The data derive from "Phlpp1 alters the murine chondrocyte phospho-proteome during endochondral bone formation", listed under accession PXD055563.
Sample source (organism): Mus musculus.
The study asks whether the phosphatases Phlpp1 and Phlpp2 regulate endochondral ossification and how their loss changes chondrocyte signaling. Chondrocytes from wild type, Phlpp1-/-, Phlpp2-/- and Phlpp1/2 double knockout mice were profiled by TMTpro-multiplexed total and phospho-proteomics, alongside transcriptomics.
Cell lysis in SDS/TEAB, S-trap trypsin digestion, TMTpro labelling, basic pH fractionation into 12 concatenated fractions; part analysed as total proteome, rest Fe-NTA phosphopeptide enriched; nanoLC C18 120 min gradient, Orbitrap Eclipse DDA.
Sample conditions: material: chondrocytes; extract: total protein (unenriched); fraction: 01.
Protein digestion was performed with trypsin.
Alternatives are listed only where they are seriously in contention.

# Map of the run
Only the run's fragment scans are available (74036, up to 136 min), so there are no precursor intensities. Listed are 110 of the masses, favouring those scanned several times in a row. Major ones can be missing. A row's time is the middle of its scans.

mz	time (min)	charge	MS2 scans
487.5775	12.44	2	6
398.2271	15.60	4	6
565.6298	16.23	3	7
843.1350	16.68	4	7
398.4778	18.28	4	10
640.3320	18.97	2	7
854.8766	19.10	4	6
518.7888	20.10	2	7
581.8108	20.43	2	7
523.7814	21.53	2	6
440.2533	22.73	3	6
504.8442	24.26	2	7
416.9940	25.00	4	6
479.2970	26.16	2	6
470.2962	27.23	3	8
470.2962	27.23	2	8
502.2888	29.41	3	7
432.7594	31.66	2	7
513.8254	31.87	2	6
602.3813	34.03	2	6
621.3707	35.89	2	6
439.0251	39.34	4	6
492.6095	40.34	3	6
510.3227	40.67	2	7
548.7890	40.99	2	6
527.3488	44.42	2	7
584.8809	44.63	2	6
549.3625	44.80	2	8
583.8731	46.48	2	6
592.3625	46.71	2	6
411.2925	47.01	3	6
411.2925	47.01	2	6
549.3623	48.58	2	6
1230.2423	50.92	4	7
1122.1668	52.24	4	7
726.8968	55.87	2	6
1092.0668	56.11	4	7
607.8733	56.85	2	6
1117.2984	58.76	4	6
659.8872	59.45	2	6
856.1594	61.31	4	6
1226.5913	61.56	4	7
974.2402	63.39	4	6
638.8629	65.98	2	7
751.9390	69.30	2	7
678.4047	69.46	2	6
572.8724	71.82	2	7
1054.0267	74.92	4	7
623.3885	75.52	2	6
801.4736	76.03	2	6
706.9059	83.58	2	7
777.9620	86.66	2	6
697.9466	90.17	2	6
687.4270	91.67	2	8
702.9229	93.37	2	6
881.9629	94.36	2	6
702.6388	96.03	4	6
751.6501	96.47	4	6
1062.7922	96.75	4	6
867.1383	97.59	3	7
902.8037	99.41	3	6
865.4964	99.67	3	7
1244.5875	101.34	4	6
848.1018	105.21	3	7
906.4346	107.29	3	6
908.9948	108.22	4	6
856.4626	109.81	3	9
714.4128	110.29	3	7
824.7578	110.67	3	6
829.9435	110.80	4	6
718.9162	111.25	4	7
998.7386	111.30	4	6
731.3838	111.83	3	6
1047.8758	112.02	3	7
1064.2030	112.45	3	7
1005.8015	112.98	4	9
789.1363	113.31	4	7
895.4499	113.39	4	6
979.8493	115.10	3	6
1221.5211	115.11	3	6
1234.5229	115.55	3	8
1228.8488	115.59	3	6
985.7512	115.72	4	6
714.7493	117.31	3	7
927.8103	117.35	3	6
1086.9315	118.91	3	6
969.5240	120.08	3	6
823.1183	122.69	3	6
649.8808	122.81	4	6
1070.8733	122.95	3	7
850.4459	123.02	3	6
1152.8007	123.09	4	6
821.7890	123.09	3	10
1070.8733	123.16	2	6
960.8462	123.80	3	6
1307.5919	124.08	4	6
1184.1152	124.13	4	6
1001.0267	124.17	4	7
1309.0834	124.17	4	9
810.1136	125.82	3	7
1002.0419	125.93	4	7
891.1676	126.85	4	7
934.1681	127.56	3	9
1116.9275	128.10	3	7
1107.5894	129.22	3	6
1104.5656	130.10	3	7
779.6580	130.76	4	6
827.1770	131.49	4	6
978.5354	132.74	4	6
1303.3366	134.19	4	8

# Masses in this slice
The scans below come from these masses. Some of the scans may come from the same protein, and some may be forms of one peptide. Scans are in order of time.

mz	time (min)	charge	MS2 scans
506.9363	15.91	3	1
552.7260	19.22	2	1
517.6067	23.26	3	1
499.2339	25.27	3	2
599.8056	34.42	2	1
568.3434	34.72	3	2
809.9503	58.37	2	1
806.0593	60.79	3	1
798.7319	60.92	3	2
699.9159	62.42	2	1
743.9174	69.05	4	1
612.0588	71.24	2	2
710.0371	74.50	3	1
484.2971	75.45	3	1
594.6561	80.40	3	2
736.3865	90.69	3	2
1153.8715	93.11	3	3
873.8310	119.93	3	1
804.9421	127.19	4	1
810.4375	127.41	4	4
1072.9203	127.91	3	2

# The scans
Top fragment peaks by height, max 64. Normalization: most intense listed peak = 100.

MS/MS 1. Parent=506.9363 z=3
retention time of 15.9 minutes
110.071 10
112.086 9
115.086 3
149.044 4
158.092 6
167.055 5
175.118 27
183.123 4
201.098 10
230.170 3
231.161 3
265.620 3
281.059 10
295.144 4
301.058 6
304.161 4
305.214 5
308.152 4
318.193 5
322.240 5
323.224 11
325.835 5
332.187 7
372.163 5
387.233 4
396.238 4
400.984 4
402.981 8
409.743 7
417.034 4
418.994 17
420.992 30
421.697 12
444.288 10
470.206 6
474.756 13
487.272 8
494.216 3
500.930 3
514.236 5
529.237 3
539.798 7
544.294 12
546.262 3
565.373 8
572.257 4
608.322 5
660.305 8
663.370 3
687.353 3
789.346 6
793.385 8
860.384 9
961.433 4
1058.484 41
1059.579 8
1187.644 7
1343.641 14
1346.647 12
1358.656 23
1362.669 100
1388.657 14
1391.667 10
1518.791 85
Peptide call: (tmtpro)-RPTAENNQER
Assignment confidence: 99%
Protein: Mirror-image polydactyly 1 (Mipol1, E9PZ24)
Peak annotations:
mz,ion
112.086,Imm-R-NH3
158.092,y1-NH3+
175.118,y1+
231.161,b1++
304.161,y2+
305.214,cleaved tag
487.272,b6++
500.930,precursor-H2O+++
529.237,y4-NH3+
544.294,b7++
546.262,y4+
608.322,b8++
660.305,y5+
789.346,y6+
860.384,y7+
961.433,y8+
1058.484,y9+
1518.791,precursor+

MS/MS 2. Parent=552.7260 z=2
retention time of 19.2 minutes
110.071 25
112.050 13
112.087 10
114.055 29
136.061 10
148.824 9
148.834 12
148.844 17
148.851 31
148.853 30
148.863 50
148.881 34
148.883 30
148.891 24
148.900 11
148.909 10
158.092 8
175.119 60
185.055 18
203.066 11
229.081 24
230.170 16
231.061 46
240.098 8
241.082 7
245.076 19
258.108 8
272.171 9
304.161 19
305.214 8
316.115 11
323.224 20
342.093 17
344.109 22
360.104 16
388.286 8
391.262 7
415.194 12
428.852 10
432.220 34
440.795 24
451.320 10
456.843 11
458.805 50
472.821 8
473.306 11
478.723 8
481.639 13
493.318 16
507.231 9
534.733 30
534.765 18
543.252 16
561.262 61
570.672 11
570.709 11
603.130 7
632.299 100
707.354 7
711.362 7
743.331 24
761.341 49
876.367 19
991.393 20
Peptide call: (ac)-ADDEAEQER
Assignment confidence: 99%
Protein: Zinc finger protein 292 (Zfp292, Q9Z2U2)
Peak annotations:
mz,ion
112.087,Imm-R-NH3
114.055,b1+
158.092,y1-NH3+
175.119,y1+
229.081,b2+
304.161,y2+
316.115,a3+
342.093,internal DDE-H2O
344.109,b3+
360.104,internal DDE
415.194,y3-NH3+
432.220,y3+
543.252,y4-H2O+
561.262,y4+
632.299,y5+
743.331,y6-H2O+
761.341,y6+
876.367,y7+
991.393,y8+

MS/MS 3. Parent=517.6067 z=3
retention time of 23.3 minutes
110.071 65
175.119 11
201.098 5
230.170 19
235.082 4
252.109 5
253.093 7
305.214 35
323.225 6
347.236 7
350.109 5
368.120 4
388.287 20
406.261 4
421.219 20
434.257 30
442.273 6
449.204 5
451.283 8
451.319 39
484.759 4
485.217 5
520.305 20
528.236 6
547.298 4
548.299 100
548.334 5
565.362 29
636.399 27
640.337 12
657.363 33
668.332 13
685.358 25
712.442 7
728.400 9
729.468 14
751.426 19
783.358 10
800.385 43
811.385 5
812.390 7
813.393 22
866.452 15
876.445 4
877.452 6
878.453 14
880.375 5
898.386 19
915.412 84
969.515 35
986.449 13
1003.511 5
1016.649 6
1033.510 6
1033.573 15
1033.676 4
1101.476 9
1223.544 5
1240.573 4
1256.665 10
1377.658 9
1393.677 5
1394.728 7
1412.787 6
Peptide call: (tmtpro)-ENHDDANK(tmtpro)
Assignment confidence: 99%
Protein: Protein prune homolog 2 (Prune2, Q52KR3)
Peak annotations:
mz,ion
110.071,Imm-H
252.109,internal NH
253.093,internal HD
305.214,cleaved tag
368.120,internal HDD
406.261,a1+
434.257,b1+
449.204,b5-H2O++
451.319,y1+
485.217,b6-NH3++
520.305,a2+
548.299,b2+
548.334,y2-NH3+
565.362,y2+
636.399,y3+
657.363,a3+
668.332,b3-NH3+
685.358,b3+
751.426,y4+
783.358,b4-NH3+
800.385,b4+
866.452,y5+
898.386,b5-NH3+
915.412,b5+
986.449,b6+
1003.511,y6+

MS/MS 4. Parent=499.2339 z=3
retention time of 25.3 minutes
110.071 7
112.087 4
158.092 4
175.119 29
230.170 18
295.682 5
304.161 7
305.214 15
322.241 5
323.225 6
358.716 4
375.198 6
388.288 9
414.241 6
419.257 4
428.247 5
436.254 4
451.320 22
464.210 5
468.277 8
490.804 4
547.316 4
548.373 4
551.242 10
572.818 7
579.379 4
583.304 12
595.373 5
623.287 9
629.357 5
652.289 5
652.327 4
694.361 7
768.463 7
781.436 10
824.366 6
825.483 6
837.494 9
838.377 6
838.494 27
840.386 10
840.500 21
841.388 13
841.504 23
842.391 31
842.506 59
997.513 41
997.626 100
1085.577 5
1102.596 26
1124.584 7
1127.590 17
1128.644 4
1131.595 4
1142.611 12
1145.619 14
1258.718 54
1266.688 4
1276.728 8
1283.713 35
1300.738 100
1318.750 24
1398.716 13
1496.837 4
Peptide call: (tmtpro)-YDSSSTSSSDR
Assignment confidence: 90%
Protein: Protein phosphatase 1 regulatory subunit 12A (Ppp1r12a, Q9DBR7)
Peak annotations:
mz,ion
112.087,Imm-R-NH3
158.092,y1-NH3+
175.119,y1+
305.214,cleaved tag
464.210,y4+
468.277,b1+
551.242,y5+
583.304,b2+
652.289,y6+
652.327,b3-H2O+

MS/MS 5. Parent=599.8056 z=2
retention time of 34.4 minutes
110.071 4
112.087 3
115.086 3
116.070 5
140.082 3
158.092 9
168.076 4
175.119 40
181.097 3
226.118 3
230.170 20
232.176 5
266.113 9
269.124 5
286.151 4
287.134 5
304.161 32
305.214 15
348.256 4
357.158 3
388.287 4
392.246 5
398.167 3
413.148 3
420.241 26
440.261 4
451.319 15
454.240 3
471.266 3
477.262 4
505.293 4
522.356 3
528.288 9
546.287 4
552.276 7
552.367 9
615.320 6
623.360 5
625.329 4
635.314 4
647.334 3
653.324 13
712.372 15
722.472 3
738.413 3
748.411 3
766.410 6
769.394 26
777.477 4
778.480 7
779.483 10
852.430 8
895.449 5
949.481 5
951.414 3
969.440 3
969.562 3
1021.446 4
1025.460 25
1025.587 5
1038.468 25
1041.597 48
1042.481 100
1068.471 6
Peptide call: (tmtpro)-SC(cam)TLEER
Assignment confidence: 99%
Protein: Phosphomannomutase 1 (Pmm1, O35621)
Peak annotations:
mz,ion
112.087,Imm-R-NH3
158.092,y1-NH3+
175.119,y1+
286.151,y2-H2O+
287.134,y2-NH3+
304.161,y2+
305.214,cleaved tag
392.246,b1+
546.287,y4+
552.276,b2+
625.329,a3+
635.314,b3-H2O+
647.334,y5+
653.324,b3+
738.413,a4+
766.410,b4+
895.449,b5+

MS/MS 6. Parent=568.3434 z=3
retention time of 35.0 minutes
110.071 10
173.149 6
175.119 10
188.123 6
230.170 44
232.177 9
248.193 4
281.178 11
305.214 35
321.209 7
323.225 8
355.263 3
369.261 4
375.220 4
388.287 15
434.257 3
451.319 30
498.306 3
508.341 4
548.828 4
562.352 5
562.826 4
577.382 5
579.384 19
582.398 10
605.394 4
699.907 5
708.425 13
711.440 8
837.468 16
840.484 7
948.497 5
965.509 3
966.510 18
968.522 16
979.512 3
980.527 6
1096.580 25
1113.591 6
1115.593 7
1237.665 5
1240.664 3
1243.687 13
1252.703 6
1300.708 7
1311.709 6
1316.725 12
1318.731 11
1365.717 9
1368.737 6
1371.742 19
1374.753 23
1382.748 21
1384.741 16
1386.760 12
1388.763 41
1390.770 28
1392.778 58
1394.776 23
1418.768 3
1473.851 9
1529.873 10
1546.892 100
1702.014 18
Peptide call: (tmtpro)-K(tmtpro)EEAGEK(tmtpro)
Assignment confidence: 90%
Protein: Neurofilament heavy polypeptide (Nefh, P19246)
Peak annotations:
mz,ion
305.214,cleaved tag
369.261,b1++
451.319,y1+
498.306,b3++
562.352,y2-H2O+
708.425,y4+
837.468,y5+
948.497,y6-H2O+
966.510,y6+
1252.703,b6+

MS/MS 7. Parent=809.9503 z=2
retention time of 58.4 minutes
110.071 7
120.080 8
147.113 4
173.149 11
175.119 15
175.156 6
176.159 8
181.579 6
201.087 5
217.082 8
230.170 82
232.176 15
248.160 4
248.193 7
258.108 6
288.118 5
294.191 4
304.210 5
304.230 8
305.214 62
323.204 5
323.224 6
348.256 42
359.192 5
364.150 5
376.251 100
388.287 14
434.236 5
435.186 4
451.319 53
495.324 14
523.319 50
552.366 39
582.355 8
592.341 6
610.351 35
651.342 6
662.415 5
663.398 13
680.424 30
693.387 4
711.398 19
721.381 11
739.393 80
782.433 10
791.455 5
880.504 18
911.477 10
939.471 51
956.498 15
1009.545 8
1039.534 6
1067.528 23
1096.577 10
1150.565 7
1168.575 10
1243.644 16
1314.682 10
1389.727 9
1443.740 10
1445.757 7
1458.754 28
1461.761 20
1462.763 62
Peptide call: (tmtpro)-AFSEAEQTK(tmtpro)
Assignment confidence: 99%
Protein: eIF5-mimic protein 1 (Bzw2, Q91VK1)
Peak annotations:
mz,ion
120.080,Imm-F
201.087,internal EA
217.082,internal SE
258.108,internal EQ
288.118,internal SEA
305.214,cleaved tag
348.256,a1+
364.150,internal FSE
376.251,b1+
435.186,internal FSEA
451.319,y1+
495.324,a2+
523.319,b2+
552.366,y2+
582.355,a3+
592.341,b3-H2O+
610.351,b3+
662.415,y3-H2O+
663.398,y3-NH3+
680.424,y3+
711.398,a4+
721.381,b4-H2O+
739.393,b4+
791.455,y4-H2O+
880.504,y5+
911.477,a6+
939.471,b6+
1009.545,y6+
1039.534,a7+
1067.528,b7+
1096.577,y7+
1150.565,b8-H2O+
1168.575,b8+
1243.644,y8+

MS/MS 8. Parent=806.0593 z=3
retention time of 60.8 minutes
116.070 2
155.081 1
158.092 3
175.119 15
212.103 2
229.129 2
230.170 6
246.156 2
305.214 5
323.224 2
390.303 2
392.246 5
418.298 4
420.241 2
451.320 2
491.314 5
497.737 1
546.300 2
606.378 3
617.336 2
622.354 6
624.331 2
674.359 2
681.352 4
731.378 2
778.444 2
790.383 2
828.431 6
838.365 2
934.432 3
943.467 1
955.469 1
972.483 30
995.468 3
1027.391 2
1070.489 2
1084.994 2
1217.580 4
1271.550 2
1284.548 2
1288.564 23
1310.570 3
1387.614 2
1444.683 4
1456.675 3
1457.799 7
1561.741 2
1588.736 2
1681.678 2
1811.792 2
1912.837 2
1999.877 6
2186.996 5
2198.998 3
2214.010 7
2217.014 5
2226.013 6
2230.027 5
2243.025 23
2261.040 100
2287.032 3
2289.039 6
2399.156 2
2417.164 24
Peptide call: (tmtpro)-LSTLGSGGESGGDGSPGGAGATAAR and a sodium ion in place of a proton (+21.982 Da), position not fixed by the fragments
Assignment confidence: 40%
Protein: Membrane-associated progesterone receptor component 2 (Pgrmc2, Q80UU9), if the peptide is right
Peak annotations:
mz,ion
158.092,y1-NH3+
175.119,y1+
212.103,internal PGG
229.129,y2-NH3+
246.156,y2+
305.214,cleaved tag
390.303,a1+
418.298,b1+
546.300,y6+
606.378,b3+
617.336,y7+
674.359,y8+
731.378,y9+
828.431,y10+
972.483,y12+
1070.489,y13-NH3+
1271.550,y16-NH3+
1444.683,b13+
1588.736,b15+

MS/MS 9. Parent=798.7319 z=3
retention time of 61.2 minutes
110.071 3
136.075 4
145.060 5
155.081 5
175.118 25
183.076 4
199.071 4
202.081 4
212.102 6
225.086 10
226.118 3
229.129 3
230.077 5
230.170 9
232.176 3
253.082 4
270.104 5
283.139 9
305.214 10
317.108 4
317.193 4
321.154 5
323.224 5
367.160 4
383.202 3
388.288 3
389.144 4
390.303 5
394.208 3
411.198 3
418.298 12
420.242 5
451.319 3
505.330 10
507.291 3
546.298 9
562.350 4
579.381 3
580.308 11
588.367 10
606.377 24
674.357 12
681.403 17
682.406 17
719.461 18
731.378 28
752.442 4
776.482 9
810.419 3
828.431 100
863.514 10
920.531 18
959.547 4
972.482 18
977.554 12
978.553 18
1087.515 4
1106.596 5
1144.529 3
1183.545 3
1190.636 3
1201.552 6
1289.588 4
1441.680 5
Peptide call: (tmtpro)-LSTLGSGGESGGDGSPGGAGATAAR
Assignment confidence: 99%
Protein: Membrane-associated progesterone receptor component 2 (Pgrmc2, Q80UU9)
Peak annotations:
mz,ion
145.060,internal GS
155.081,internal PG
175.118,y1+
202.081,internal GSG
212.102,internal PGG
229.129,y2-NH3+
230.077,internal GGD
283.139,internal PGGA
305.214,cleaved tag
317.108,internal SGGD
317.193,y3+
390.303,a1+
411.198,internal PGGAGA
418.298,b1+
505.330,b2+
546.298,y6+
588.367,b3-H2O+
606.377,b3+
674.357,y8+
719.461,b4+
731.378,y9+
776.482,b5+
810.419,y10-H2O+
828.431,y10+
863.514,b6+
920.531,b7+
959.547,b8-H2O+
972.482,y12+
977.554,b8+
1087.515,y13+
1106.596,b9+
1144.529,y14+
1183.545,y15-H2O+
1201.552,y15+

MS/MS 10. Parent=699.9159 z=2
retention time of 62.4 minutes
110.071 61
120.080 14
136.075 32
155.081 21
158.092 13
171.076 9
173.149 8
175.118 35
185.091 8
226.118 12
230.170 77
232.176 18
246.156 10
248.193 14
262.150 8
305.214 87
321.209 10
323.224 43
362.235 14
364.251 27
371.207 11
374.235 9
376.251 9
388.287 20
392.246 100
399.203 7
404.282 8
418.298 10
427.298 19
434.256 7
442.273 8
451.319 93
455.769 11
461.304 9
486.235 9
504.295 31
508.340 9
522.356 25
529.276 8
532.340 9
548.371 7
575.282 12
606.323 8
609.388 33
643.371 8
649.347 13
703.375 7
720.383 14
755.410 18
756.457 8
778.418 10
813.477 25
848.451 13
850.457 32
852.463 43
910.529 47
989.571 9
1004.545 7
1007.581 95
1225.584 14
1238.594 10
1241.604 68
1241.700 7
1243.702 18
Peptide call: (tmtpro)-SPPGFSAK(tmtpro)
Assignment confidence: 99%
Protein: Isoform 2 of Protein Wiz (Wiz, O88286-3) (or a close relative)
Peak annotations:
mz,ion
120.080,Imm-F
305.214,cleaved tag
364.251,a1+
392.246,b1+
399.203,internal PPGF
451.319,y1+
455.769,y6++
461.304,a2+
486.235,internal PPGFS
504.295,y7++
522.356,y2+
609.388,y3+
643.371,b4+
756.457,y4+
813.477,y5+
910.529,y6+
989.571,y7-H2O+
1007.581,y7+

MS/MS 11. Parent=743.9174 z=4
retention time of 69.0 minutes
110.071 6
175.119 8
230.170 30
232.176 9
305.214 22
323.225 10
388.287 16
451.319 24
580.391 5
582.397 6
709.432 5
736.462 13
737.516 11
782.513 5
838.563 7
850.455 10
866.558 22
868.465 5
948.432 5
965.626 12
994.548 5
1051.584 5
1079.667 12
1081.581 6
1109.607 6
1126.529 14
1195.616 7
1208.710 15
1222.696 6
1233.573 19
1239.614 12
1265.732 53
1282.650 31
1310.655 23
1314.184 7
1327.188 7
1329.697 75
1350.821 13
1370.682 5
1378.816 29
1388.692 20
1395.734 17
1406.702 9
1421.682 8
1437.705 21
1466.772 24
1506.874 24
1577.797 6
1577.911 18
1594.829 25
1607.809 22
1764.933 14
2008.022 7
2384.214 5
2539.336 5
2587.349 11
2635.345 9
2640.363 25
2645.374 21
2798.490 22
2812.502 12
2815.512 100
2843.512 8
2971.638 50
Peptide call: (tmtpro)-K(tmtpro)EVNEGIQALSNSEEERK(tmtpro)
Assignment confidence: 99%
Protein: Formin-binding protein 4 (Fnbp4, Q6ZQ03)
Peak annotations:
mz,ion
305.214,cleaved tag
451.319,y1+
736.462,y3+
737.516,b1+
838.563,a2+
866.558,b2+
965.626,b3+
994.548,y5+
1079.667,b4+
1081.581,y6+
1195.616,y7+
1208.710,b5+
1265.732,b6+
1282.650,y8+
1350.821,a7+
1378.816,b7+
1395.734,y9+
1466.772,y10+
1506.874,b8+
1577.797,y11-NH3+
1577.911,b9+
1594.829,y11+
1764.933,y13+
2008.022,y15+

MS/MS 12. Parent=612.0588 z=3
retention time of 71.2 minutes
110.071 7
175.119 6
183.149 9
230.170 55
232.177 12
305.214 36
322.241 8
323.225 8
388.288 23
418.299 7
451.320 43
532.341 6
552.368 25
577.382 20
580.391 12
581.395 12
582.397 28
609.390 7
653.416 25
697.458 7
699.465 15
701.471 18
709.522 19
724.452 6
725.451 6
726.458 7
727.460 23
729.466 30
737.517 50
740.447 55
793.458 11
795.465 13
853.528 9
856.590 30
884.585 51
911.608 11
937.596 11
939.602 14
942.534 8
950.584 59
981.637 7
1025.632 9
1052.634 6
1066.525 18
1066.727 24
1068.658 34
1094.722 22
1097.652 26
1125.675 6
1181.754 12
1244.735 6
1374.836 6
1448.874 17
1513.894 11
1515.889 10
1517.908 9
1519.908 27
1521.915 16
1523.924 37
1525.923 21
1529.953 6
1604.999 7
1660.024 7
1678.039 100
Peptide call: (tmtpro)-K(tmtpro)FPISTTK(tmtpro)
Assignment confidence: 99%
Protein: Protein phosphatase 1 regulatory subunit 12A (Ppp1r12a, Q9DBR7)
Peak annotations:
mz,ion
305.214,cleaved tag
451.320,y1+
552.368,y2+
653.416,y3+
709.522,a1+
737.517,b1+
740.447,y4+
853.528,y5+
856.590,a2+
884.585,b2+
950.584,y6+
981.637,b3+
1066.727,a4+
1094.722,b4+
1097.652,y7+
1181.754,b5+

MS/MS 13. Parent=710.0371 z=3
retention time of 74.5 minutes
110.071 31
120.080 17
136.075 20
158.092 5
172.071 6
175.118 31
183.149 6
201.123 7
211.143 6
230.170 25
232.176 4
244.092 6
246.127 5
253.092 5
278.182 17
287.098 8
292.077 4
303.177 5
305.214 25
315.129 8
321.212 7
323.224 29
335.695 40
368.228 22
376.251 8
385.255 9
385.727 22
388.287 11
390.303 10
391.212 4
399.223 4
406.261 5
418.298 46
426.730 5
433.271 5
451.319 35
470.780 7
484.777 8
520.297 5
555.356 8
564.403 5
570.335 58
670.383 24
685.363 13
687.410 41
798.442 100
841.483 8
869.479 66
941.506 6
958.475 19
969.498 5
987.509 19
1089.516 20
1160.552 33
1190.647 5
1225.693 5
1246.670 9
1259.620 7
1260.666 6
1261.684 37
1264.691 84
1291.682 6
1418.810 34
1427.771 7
Peptide call: (tmtpro)-IHDQAVAMC(cam)LDGQPLR
Assignment confidence: 99%
Protein: Neuroblastoma amplified sequence (Nbas, E9Q411)
Peak annotations:
mz,ion
110.071,Imm-H
158.092,y1-NH3+
175.118,y1+
183.149,internal PL-CO
211.143,internal PL
244.092,internal DQ
253.092,internal HD
278.182,b2++
292.077,internal MC(cam)
305.214,cleaved tag
315.129,internal DQA
335.695,b3++
368.228,y3-NH3+
385.255,y3+
390.303,a1+
391.212,b4-NH3++
418.298,b1+
426.730,b5-NH3++
484.777,b6++
520.297,b7++
555.356,b2+
570.335,y5+
670.383,b3+
685.363,y6+
798.442,b4+
841.483,a5+
869.479,b5+
958.475,y8+
1089.516,y9+
1160.552,y10+
1259.620,y11+

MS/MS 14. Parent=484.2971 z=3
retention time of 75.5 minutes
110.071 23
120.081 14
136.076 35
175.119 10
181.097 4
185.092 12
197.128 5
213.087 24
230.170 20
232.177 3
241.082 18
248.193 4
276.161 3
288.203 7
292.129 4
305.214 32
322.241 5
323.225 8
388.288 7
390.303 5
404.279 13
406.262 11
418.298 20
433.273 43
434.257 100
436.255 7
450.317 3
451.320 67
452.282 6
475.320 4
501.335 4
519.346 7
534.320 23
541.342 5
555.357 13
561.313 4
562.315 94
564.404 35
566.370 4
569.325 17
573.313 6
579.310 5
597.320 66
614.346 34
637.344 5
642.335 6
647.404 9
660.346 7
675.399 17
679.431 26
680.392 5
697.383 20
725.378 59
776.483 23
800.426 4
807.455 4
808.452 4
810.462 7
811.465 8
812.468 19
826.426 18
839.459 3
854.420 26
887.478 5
Peptide call: (tmtpro)-QELPDLK(tmtpro)
Assignment confidence: 99%
Protein: Isoform 2 of Protein Wiz (Wiz, O88286-3) (or a close relative)
Peak annotations:
mz,ion
305.214,cleaved tag
433.273,b1+
451.320,y1+
534.320,a2+
562.315,b2+
564.404,y2+
647.404,a3+
675.399,b3+
679.431,y3+
776.483,y4+
887.478,b5+

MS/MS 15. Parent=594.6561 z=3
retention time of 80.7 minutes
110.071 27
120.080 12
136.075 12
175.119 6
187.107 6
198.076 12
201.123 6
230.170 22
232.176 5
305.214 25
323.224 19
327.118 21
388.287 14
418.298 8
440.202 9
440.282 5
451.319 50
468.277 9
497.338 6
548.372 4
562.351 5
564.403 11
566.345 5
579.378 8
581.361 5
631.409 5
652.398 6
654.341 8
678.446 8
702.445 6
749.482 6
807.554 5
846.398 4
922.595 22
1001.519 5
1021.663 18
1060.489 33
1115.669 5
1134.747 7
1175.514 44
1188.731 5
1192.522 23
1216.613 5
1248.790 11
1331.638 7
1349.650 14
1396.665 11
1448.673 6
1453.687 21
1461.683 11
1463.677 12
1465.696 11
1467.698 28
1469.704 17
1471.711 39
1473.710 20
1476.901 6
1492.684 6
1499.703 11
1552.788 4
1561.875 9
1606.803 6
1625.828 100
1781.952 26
Peptide call: (tmtpro)-YLAEVAAGDDK(tmtpro) and a sodium ion in place of a proton (+21.982 Da), position not fixed by the fragments
Assignment confidence: 40%
Protein: 14-3-3 protein zeta/delta (Ywhaz, P63101), if the peptide is right
Peak annotations:
mz,ion
136.075,Imm-Y
305.214,cleaved tag
440.282,a1+
451.319,y1+
468.277,b1+
566.345,y2+
581.361,b2+
652.398,b3+
1001.519,y7+
1216.613,b9+
1331.638,b10+
1781.952,precursor+

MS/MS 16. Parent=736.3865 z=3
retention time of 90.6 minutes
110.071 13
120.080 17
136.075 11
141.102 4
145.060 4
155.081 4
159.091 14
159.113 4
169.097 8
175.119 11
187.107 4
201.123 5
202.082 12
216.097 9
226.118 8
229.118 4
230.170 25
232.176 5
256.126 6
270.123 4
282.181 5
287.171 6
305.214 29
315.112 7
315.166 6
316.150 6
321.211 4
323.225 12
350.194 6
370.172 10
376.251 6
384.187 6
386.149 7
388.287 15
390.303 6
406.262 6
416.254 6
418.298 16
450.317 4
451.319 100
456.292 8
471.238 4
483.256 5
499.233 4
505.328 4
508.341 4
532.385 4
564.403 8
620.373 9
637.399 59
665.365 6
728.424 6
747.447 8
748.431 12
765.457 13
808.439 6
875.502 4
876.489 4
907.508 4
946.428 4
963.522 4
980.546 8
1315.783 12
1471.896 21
Peptide call: SGGLSVEVC(cam)GPALSQQWK(tmtpro)
Assignment confidence: 90%
Protein: Polypeptide N-acetylgalactosaminyltransferase 2 (Galnt2, Q6PB93)
Peak annotations:
mz,ion
145.060,b2+
159.091,Imm-W
202.082,b3+
226.118,internal GPA
282.181,internal PAL
287.171,a4+
305.214,cleaved tag
315.112,internal C(cam)GP
315.166,b4+
316.150,internal SVE
384.187,b5-H2O+
386.149,internal C(cam)GPA
451.319,y1+
483.256,b6-H2O+
620.373,y2-NH3+
637.399,y2+
747.447,y3-H2O+
748.431,y3-NH3+
765.457,y3+
875.502,y4-H2O+
876.489,y4-NH3+
946.428,b10+
963.522,y5-NH3+
980.546,y5+

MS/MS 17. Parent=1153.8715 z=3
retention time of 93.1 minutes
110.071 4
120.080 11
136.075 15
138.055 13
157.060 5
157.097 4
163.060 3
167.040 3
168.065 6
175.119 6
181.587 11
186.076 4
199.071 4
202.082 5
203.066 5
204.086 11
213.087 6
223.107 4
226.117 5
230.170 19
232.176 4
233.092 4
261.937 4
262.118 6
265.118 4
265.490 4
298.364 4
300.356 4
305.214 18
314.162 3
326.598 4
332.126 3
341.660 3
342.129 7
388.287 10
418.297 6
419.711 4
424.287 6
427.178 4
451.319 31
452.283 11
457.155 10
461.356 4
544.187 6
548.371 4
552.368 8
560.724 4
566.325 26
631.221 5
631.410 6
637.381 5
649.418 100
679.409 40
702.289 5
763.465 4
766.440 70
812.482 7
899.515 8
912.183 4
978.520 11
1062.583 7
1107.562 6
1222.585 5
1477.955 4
Peptide call: (tmtpro)-FNISPDEDSSSYSSNSDFNYSYPTK(tmtpro)
Assignment confidence: 99%
Protein: Sodium-coupled neutral amino acid symporter 2 (Slc38a2, Q8CFE6)
Peak annotations:
mz,ion
120.080,Imm-F
136.075,Imm-Y
202.082,internal SN
203.066,internal DS
213.087,internal PD
262.118,internal FN
305.214,cleaved tag
342.129,internal PDE
424.287,a1+
451.319,y1+
452.283,b1+
457.155,internal PDED
544.187,internal PDEDS
552.368,y2+
566.325,b2+
631.221,internal PDEDSS
631.410,y3-H2O+
649.418,y3+
679.409,b3+
766.440,b4+
812.482,y4+
899.515,y5+
978.520,b6+
1062.583,y6+
1107.562,b7+
1222.585,b8+

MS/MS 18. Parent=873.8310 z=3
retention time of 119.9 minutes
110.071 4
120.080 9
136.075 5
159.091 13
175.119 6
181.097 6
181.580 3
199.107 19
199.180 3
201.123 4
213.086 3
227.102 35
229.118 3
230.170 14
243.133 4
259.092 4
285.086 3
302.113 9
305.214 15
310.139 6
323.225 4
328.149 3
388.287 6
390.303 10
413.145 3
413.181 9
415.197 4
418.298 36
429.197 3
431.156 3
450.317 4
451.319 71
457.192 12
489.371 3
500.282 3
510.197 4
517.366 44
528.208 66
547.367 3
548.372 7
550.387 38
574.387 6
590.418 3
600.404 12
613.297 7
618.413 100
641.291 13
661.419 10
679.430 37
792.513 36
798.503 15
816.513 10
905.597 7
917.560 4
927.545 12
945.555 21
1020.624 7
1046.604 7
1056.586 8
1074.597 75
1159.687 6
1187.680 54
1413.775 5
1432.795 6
Peptide call: (tmtpro)-LVTPTEELPEWDIIEVK(tmtpro)
Assignment confidence: 99%
Protein: WD repeat-containing protein 41 (Wdr41, Q3UDP0)
Peak annotations:
mz,ion
159.091,Imm-W
181.097,internal TP-H2O
199.107,internal TP
201.123,internal VT
227.102,internal PE
229.118,internal DI
243.133,internal EL
259.092,internal EE
302.113,internal WD
305.214,cleaved tag
310.139,internal PTE-H2O
328.149,internal PTE
390.303,a1+
413.145,internal EWD-H2O
413.181,internal PEW
415.197,internal WDI
418.298,b1+
429.197,internal TPTE
431.156,internal EWD
451.319,y1+
457.192,internal PTEE
489.371,a2+
517.366,b2+
528.208,internal PEWD
550.387,y2+
590.418,a3+
600.404,b3-H2O+
618.413,b3+
641.291,internal PEWDI
661.419,y3-H2O+
679.430,y3+
792.513,y4+
798.503,b5-H2O+
816.513,b5+
905.597,y5+
917.560,a6+
927.545,b6-H2O+
945.555,b6+
1020.624,y6+
1046.604,a7+
1056.586,b7-H2O+
1074.597,b7+
1159.687,a8+
1187.680,b8+
1413.775,b10+
1432.795,y9+

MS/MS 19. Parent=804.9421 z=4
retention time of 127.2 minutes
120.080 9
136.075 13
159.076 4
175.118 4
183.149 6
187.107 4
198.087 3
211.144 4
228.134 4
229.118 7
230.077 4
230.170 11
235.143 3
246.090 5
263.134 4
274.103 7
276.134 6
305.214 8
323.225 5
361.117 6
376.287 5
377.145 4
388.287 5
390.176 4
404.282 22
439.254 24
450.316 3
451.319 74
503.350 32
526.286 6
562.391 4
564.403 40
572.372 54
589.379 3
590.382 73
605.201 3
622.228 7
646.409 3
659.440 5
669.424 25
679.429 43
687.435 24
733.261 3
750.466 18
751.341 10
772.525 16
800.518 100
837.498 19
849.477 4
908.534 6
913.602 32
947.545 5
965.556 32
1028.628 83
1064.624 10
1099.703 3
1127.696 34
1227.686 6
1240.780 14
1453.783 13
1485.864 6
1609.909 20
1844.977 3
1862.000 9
Peptide call: (tmtpro)-VVSPIIDVINMDNFQYVGASADLK(tmtpro)
Assignment confidence: 99%
Protein: Polypeptide N-acetylgalactosaminyltransferase 2 (Galnt2, Q6PB93)
Peak annotations:
mz,ion
120.080,Imm-F
136.075,Imm-Y
159.076,internal AS
183.149,internal PI-CO
187.107,internal VS
211.144,internal PI
228.134,internal IN
229.118,internal ID
230.077,internal DN
246.090,internal NM
274.103,internal SAD
276.134,internal FQ
305.214,cleaved tag
361.117,internal NMD
376.287,a1+
377.145,internal DNF
390.176,internal NFQ
404.282,b1+
439.254,internal PIID
451.319,y1+
503.350,b2+
562.391,a3+
564.403,y2+
572.372,b3-H2O+
590.382,b3+
659.440,a4+
669.424,b4-H2O+
679.429,y3+
687.435,b4+
750.466,y4+
772.525,a5+
800.518,b5+
837.498,y5+
908.534,y6+
913.602,b6+
947.545,y7-H2O+
965.556,y7+
1028.628,b7+
1064.624,y8+
1099.703,a8+
1127.696,b8+
1227.686,y9+
1240.780,b9+
1485.864,b11+
1844.977,b14-NH3+
1862.000,b14+

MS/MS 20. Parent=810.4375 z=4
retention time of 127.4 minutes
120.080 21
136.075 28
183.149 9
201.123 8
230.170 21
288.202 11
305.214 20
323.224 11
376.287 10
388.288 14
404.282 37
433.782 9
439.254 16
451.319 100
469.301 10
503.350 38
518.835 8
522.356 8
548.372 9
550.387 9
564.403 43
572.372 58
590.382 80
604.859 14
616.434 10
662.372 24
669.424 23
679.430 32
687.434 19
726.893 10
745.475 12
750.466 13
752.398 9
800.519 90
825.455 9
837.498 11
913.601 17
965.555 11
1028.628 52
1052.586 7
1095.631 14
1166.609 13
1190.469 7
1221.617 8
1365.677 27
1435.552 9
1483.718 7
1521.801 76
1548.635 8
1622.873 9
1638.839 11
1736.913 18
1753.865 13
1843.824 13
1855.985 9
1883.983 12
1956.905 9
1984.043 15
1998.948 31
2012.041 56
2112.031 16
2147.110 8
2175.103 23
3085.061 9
Compared with scan 19, this peptide measures about 21.98 Da heavier. Recurring here: scan 19's b6+, b7+, y1+, y2+, y3+, y4+, y5+ and y7+. Shifted by that mass: scan 19's b14+ to 1883.983.
Peptide call: (tmtpro)-VVSPIIDVINMDNFQYVGASADLK(tmtpro) + a sodium ion in place of a proton (+21.982 Da) (site open)
Assignment confidence: 90%
Protein: Polypeptide N-acetylgalactosaminyltransferase 2 (Galnt2, Q6PB93)
Peak annotations:
mz,ion
120.080,Imm-F
136.075,Imm-Y
305.214,cleaved tag
376.287,a1+
404.282,b1+
439.254,internal PIID
451.319,y1+
503.350,b2+
564.403,y2+
572.372,b3-H2O+
590.382,b3+
669.424,b4-H2O+
679.430,y3+
687.434,b4+
750.466,y4+
800.519,b5+
837.498,y5+
913.601,b6+
965.555,y7+
1028.628,b7+
1622.873,b12+
1736.913,b13+
1753.865,y13+
1855.985,a14+
1883.983,b14+
1984.043,a15+
1998.948,y15+
2012.041,b15+
2112.031,y16+
2147.110,a16+
2175.103,b16+

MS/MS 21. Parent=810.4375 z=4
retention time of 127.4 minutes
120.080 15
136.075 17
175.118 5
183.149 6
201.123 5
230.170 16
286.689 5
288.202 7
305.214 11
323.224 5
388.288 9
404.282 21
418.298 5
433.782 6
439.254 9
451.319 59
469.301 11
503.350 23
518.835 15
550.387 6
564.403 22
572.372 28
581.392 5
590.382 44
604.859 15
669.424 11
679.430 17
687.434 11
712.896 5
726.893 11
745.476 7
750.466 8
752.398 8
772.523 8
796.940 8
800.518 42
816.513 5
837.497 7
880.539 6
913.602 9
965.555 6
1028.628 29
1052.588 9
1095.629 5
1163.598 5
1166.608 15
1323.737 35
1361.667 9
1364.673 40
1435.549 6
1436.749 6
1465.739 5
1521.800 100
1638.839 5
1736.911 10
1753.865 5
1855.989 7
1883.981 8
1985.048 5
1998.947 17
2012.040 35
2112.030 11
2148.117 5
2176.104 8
The same precursor as scan 20 and at about the same time. Shared peaks include scan 20's y2+, y3+, y4+, y5+, y7+, y13+, y15+ and y16+.
Peptide call: (tmtpro)-VVSPIIDVINMDNFQYVGASADLK(tmtpro) and a sodium ion in place of a proton (+21.982 Da), position not fixed by the fragments
Assignment confidence: 90%
Protein: Polypeptide N-acetylgalactosaminyltransferase 2 (Galnt2, Q6PB93)
Peak annotations:
mz,ion
120.080,Imm-F
136.075,Imm-Y
305.214,cleaved tag
404.282,b1+
439.254,internal PIID
451.319,y1+
503.350,b2+
564.403,y2+
572.372,b3-H2O+
590.382,b3+
669.424,b4-H2O+
679.430,y3+
687.434,b4+
750.466,y4+
772.523,a5+
800.518,b5+
837.497,y5+
913.602,b6+
965.555,y7+
1028.628,b7+
1736.911,b13+
1753.865,y13+
1855.989,a14+
1883.981,b14+
1998.947,y15+
2012.040,b15+
2112.030,y16+

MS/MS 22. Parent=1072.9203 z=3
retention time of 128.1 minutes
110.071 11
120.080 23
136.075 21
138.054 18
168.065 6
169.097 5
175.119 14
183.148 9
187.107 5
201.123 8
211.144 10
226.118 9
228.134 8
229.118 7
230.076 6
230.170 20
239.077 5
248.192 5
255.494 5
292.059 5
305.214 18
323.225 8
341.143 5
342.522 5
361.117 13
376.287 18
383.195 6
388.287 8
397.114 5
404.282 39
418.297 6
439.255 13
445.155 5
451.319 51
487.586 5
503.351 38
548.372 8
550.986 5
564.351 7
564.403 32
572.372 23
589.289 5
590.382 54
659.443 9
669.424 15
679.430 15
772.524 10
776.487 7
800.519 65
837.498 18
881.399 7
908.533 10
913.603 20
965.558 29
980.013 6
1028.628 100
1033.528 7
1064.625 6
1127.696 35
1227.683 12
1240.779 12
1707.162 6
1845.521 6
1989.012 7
Same neutral mass as scan 19, at another charge. Shared peaks include that scan's y1+, y2+, y3+, y5+, y6+, y7+, y8+ and y9+.
Peptide call: (tmtpro)-VVSPIIDVINMDNFQYVGASADLK(tmtpro)
Assignment confidence: 99%
Protein: Polypeptide N-acetylgalactosaminyltransferase 2 (Galnt2, Q6PB93)
Peak annotations:
mz,ion
120.080,Imm-F
136.075,Imm-Y
169.097,internal VS-H2O
183.148,internal PI-CO
187.107,internal VS
201.123,internal ID-CO
211.144,internal PI
228.134,internal IN
229.118,internal ID
230.076,internal DN
305.214,cleaved tag
361.117,internal NMD
376.287,a1+
404.282,b1+
439.255,internal PIID
451.319,y1+
503.351,b2+
564.403,y2+
572.372,b3-H2O+
590.382,b3+
669.424,b4-H2O+
679.430,y3+
772.524,a5+
800.519,b5+
837.498,y5+
908.533,y6+
913.603,b6+
965.558,y7+
1028.628,b7+
1064.625,y8+
1127.696,b8+
1227.683,y9+
1240.779,b9+

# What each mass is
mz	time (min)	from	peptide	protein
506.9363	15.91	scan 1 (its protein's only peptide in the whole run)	(tmtpro)-RPTAENNQER	Mipol1 (rests on one peptide)
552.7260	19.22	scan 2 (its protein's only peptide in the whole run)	(ac)-ADDEAEQER	Zfp292 (rests on one peptide)
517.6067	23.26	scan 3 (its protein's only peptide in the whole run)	(tmtpro)-ENHDDANK(tmtpro)	Prune2 (rests on one peptide)
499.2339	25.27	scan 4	(tmtpro)-YDSSSTSSSDR	Ppp1r12a
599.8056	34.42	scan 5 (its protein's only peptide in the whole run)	(tmtpro)-SC(cam)TLEER	Pmm1 (rests on one peptide)
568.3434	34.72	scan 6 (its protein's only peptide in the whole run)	(tmtpro)-K(tmtpro)EEAGEK(tmtpro)	Nefh (rests on one peptide)
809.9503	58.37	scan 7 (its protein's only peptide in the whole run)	(tmtpro)-AFSEAEQTK(tmtpro)	Bzw2 (rests on one peptide)
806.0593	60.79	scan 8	(tmtpro)-LSTLGSGGESGGDGSPGGAGATAAR + a sodium ion in place of a proton (+21.982 Da) (site open) (only a guess)	Pgrmc2, if the peptide is right
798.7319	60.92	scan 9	(tmtpro)-LSTLGSGGESGGDGSPGGAGATAAR	Pgrmc2
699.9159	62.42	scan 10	(tmtpro)-SPPGFSAK(tmtpro)	Wiz (or a close relative)
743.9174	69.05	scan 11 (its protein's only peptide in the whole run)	(tmtpro)-K(tmtpro)EVNEGIQALSNSEEERK(tmtpro)	Fnbp4 (rests on one peptide)
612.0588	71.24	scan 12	(tmtpro)-K(tmtpro)FPISTTK(tmtpro)	Ppp1r12a
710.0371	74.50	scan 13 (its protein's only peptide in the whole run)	(tmtpro)-IHDQAVAMC(cam)LDGQPLR	Nbas (rests on one peptide)
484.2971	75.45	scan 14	(tmtpro)-QELPDLK(tmtpro)	Wiz (or a close relative)
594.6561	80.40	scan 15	(tmtpro)-YLAEVAAGDDK(tmtpro) plus a sodium ion in place of a proton (+21.982 Da), site not determined (only a guess)	Ywhaz, if the peptide is right
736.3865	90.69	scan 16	SGGLSVEVC(cam)GPALSQQWK(tmtpro)	Galnt2
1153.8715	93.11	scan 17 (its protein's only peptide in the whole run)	(tmtpro)-FNISPDEDSSSYSSNSDFNYSYPTK(tmtpro)	Slc38a2 (rests on one peptide)
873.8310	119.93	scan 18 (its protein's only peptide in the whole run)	(tmtpro)-LVTPTEELPEWDIIEVK(tmtpro)	Wdr41 (rests on one peptide)
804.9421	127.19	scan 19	(tmtpro)-VVSPIIDVINMDNFQYVGASADLK(tmtpro)	Galnt2
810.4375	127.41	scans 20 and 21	(tmtpro)-VVSPIIDVINMDNFQYVGASADLK(tmtpro) with a sodium ion in place of a proton (+21.982 Da); the site is not settled	Galnt2
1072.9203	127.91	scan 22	(tmtpro)-VVSPIIDVINMDNFQYVGASADLK(tmtpro)	Galnt2

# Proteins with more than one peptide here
- Scans 4 and 12: 2 peptides of Protein phosphatase 1 regulatory subunit 12A (Ppp1r12a, Q9DBR7). These scans cover residues 413-420 and 889-899 of its 1029 residues.
- Scans 10 and 14: 2 peptides of Isoform 2 of Protein Wiz (Wiz, O88286-3). These scans cover residues 190-196 and 299-306 of its 982 residues. Each could also come from a close relative.
- Scans 16, 19, 20, 21 and 22: 2 peptides of Polypeptide N-acetylgalactosaminyltransferase 2 (Galnt2, Q6PB93). These scans cover residues 247-270 and 546-563 of its 570 residues.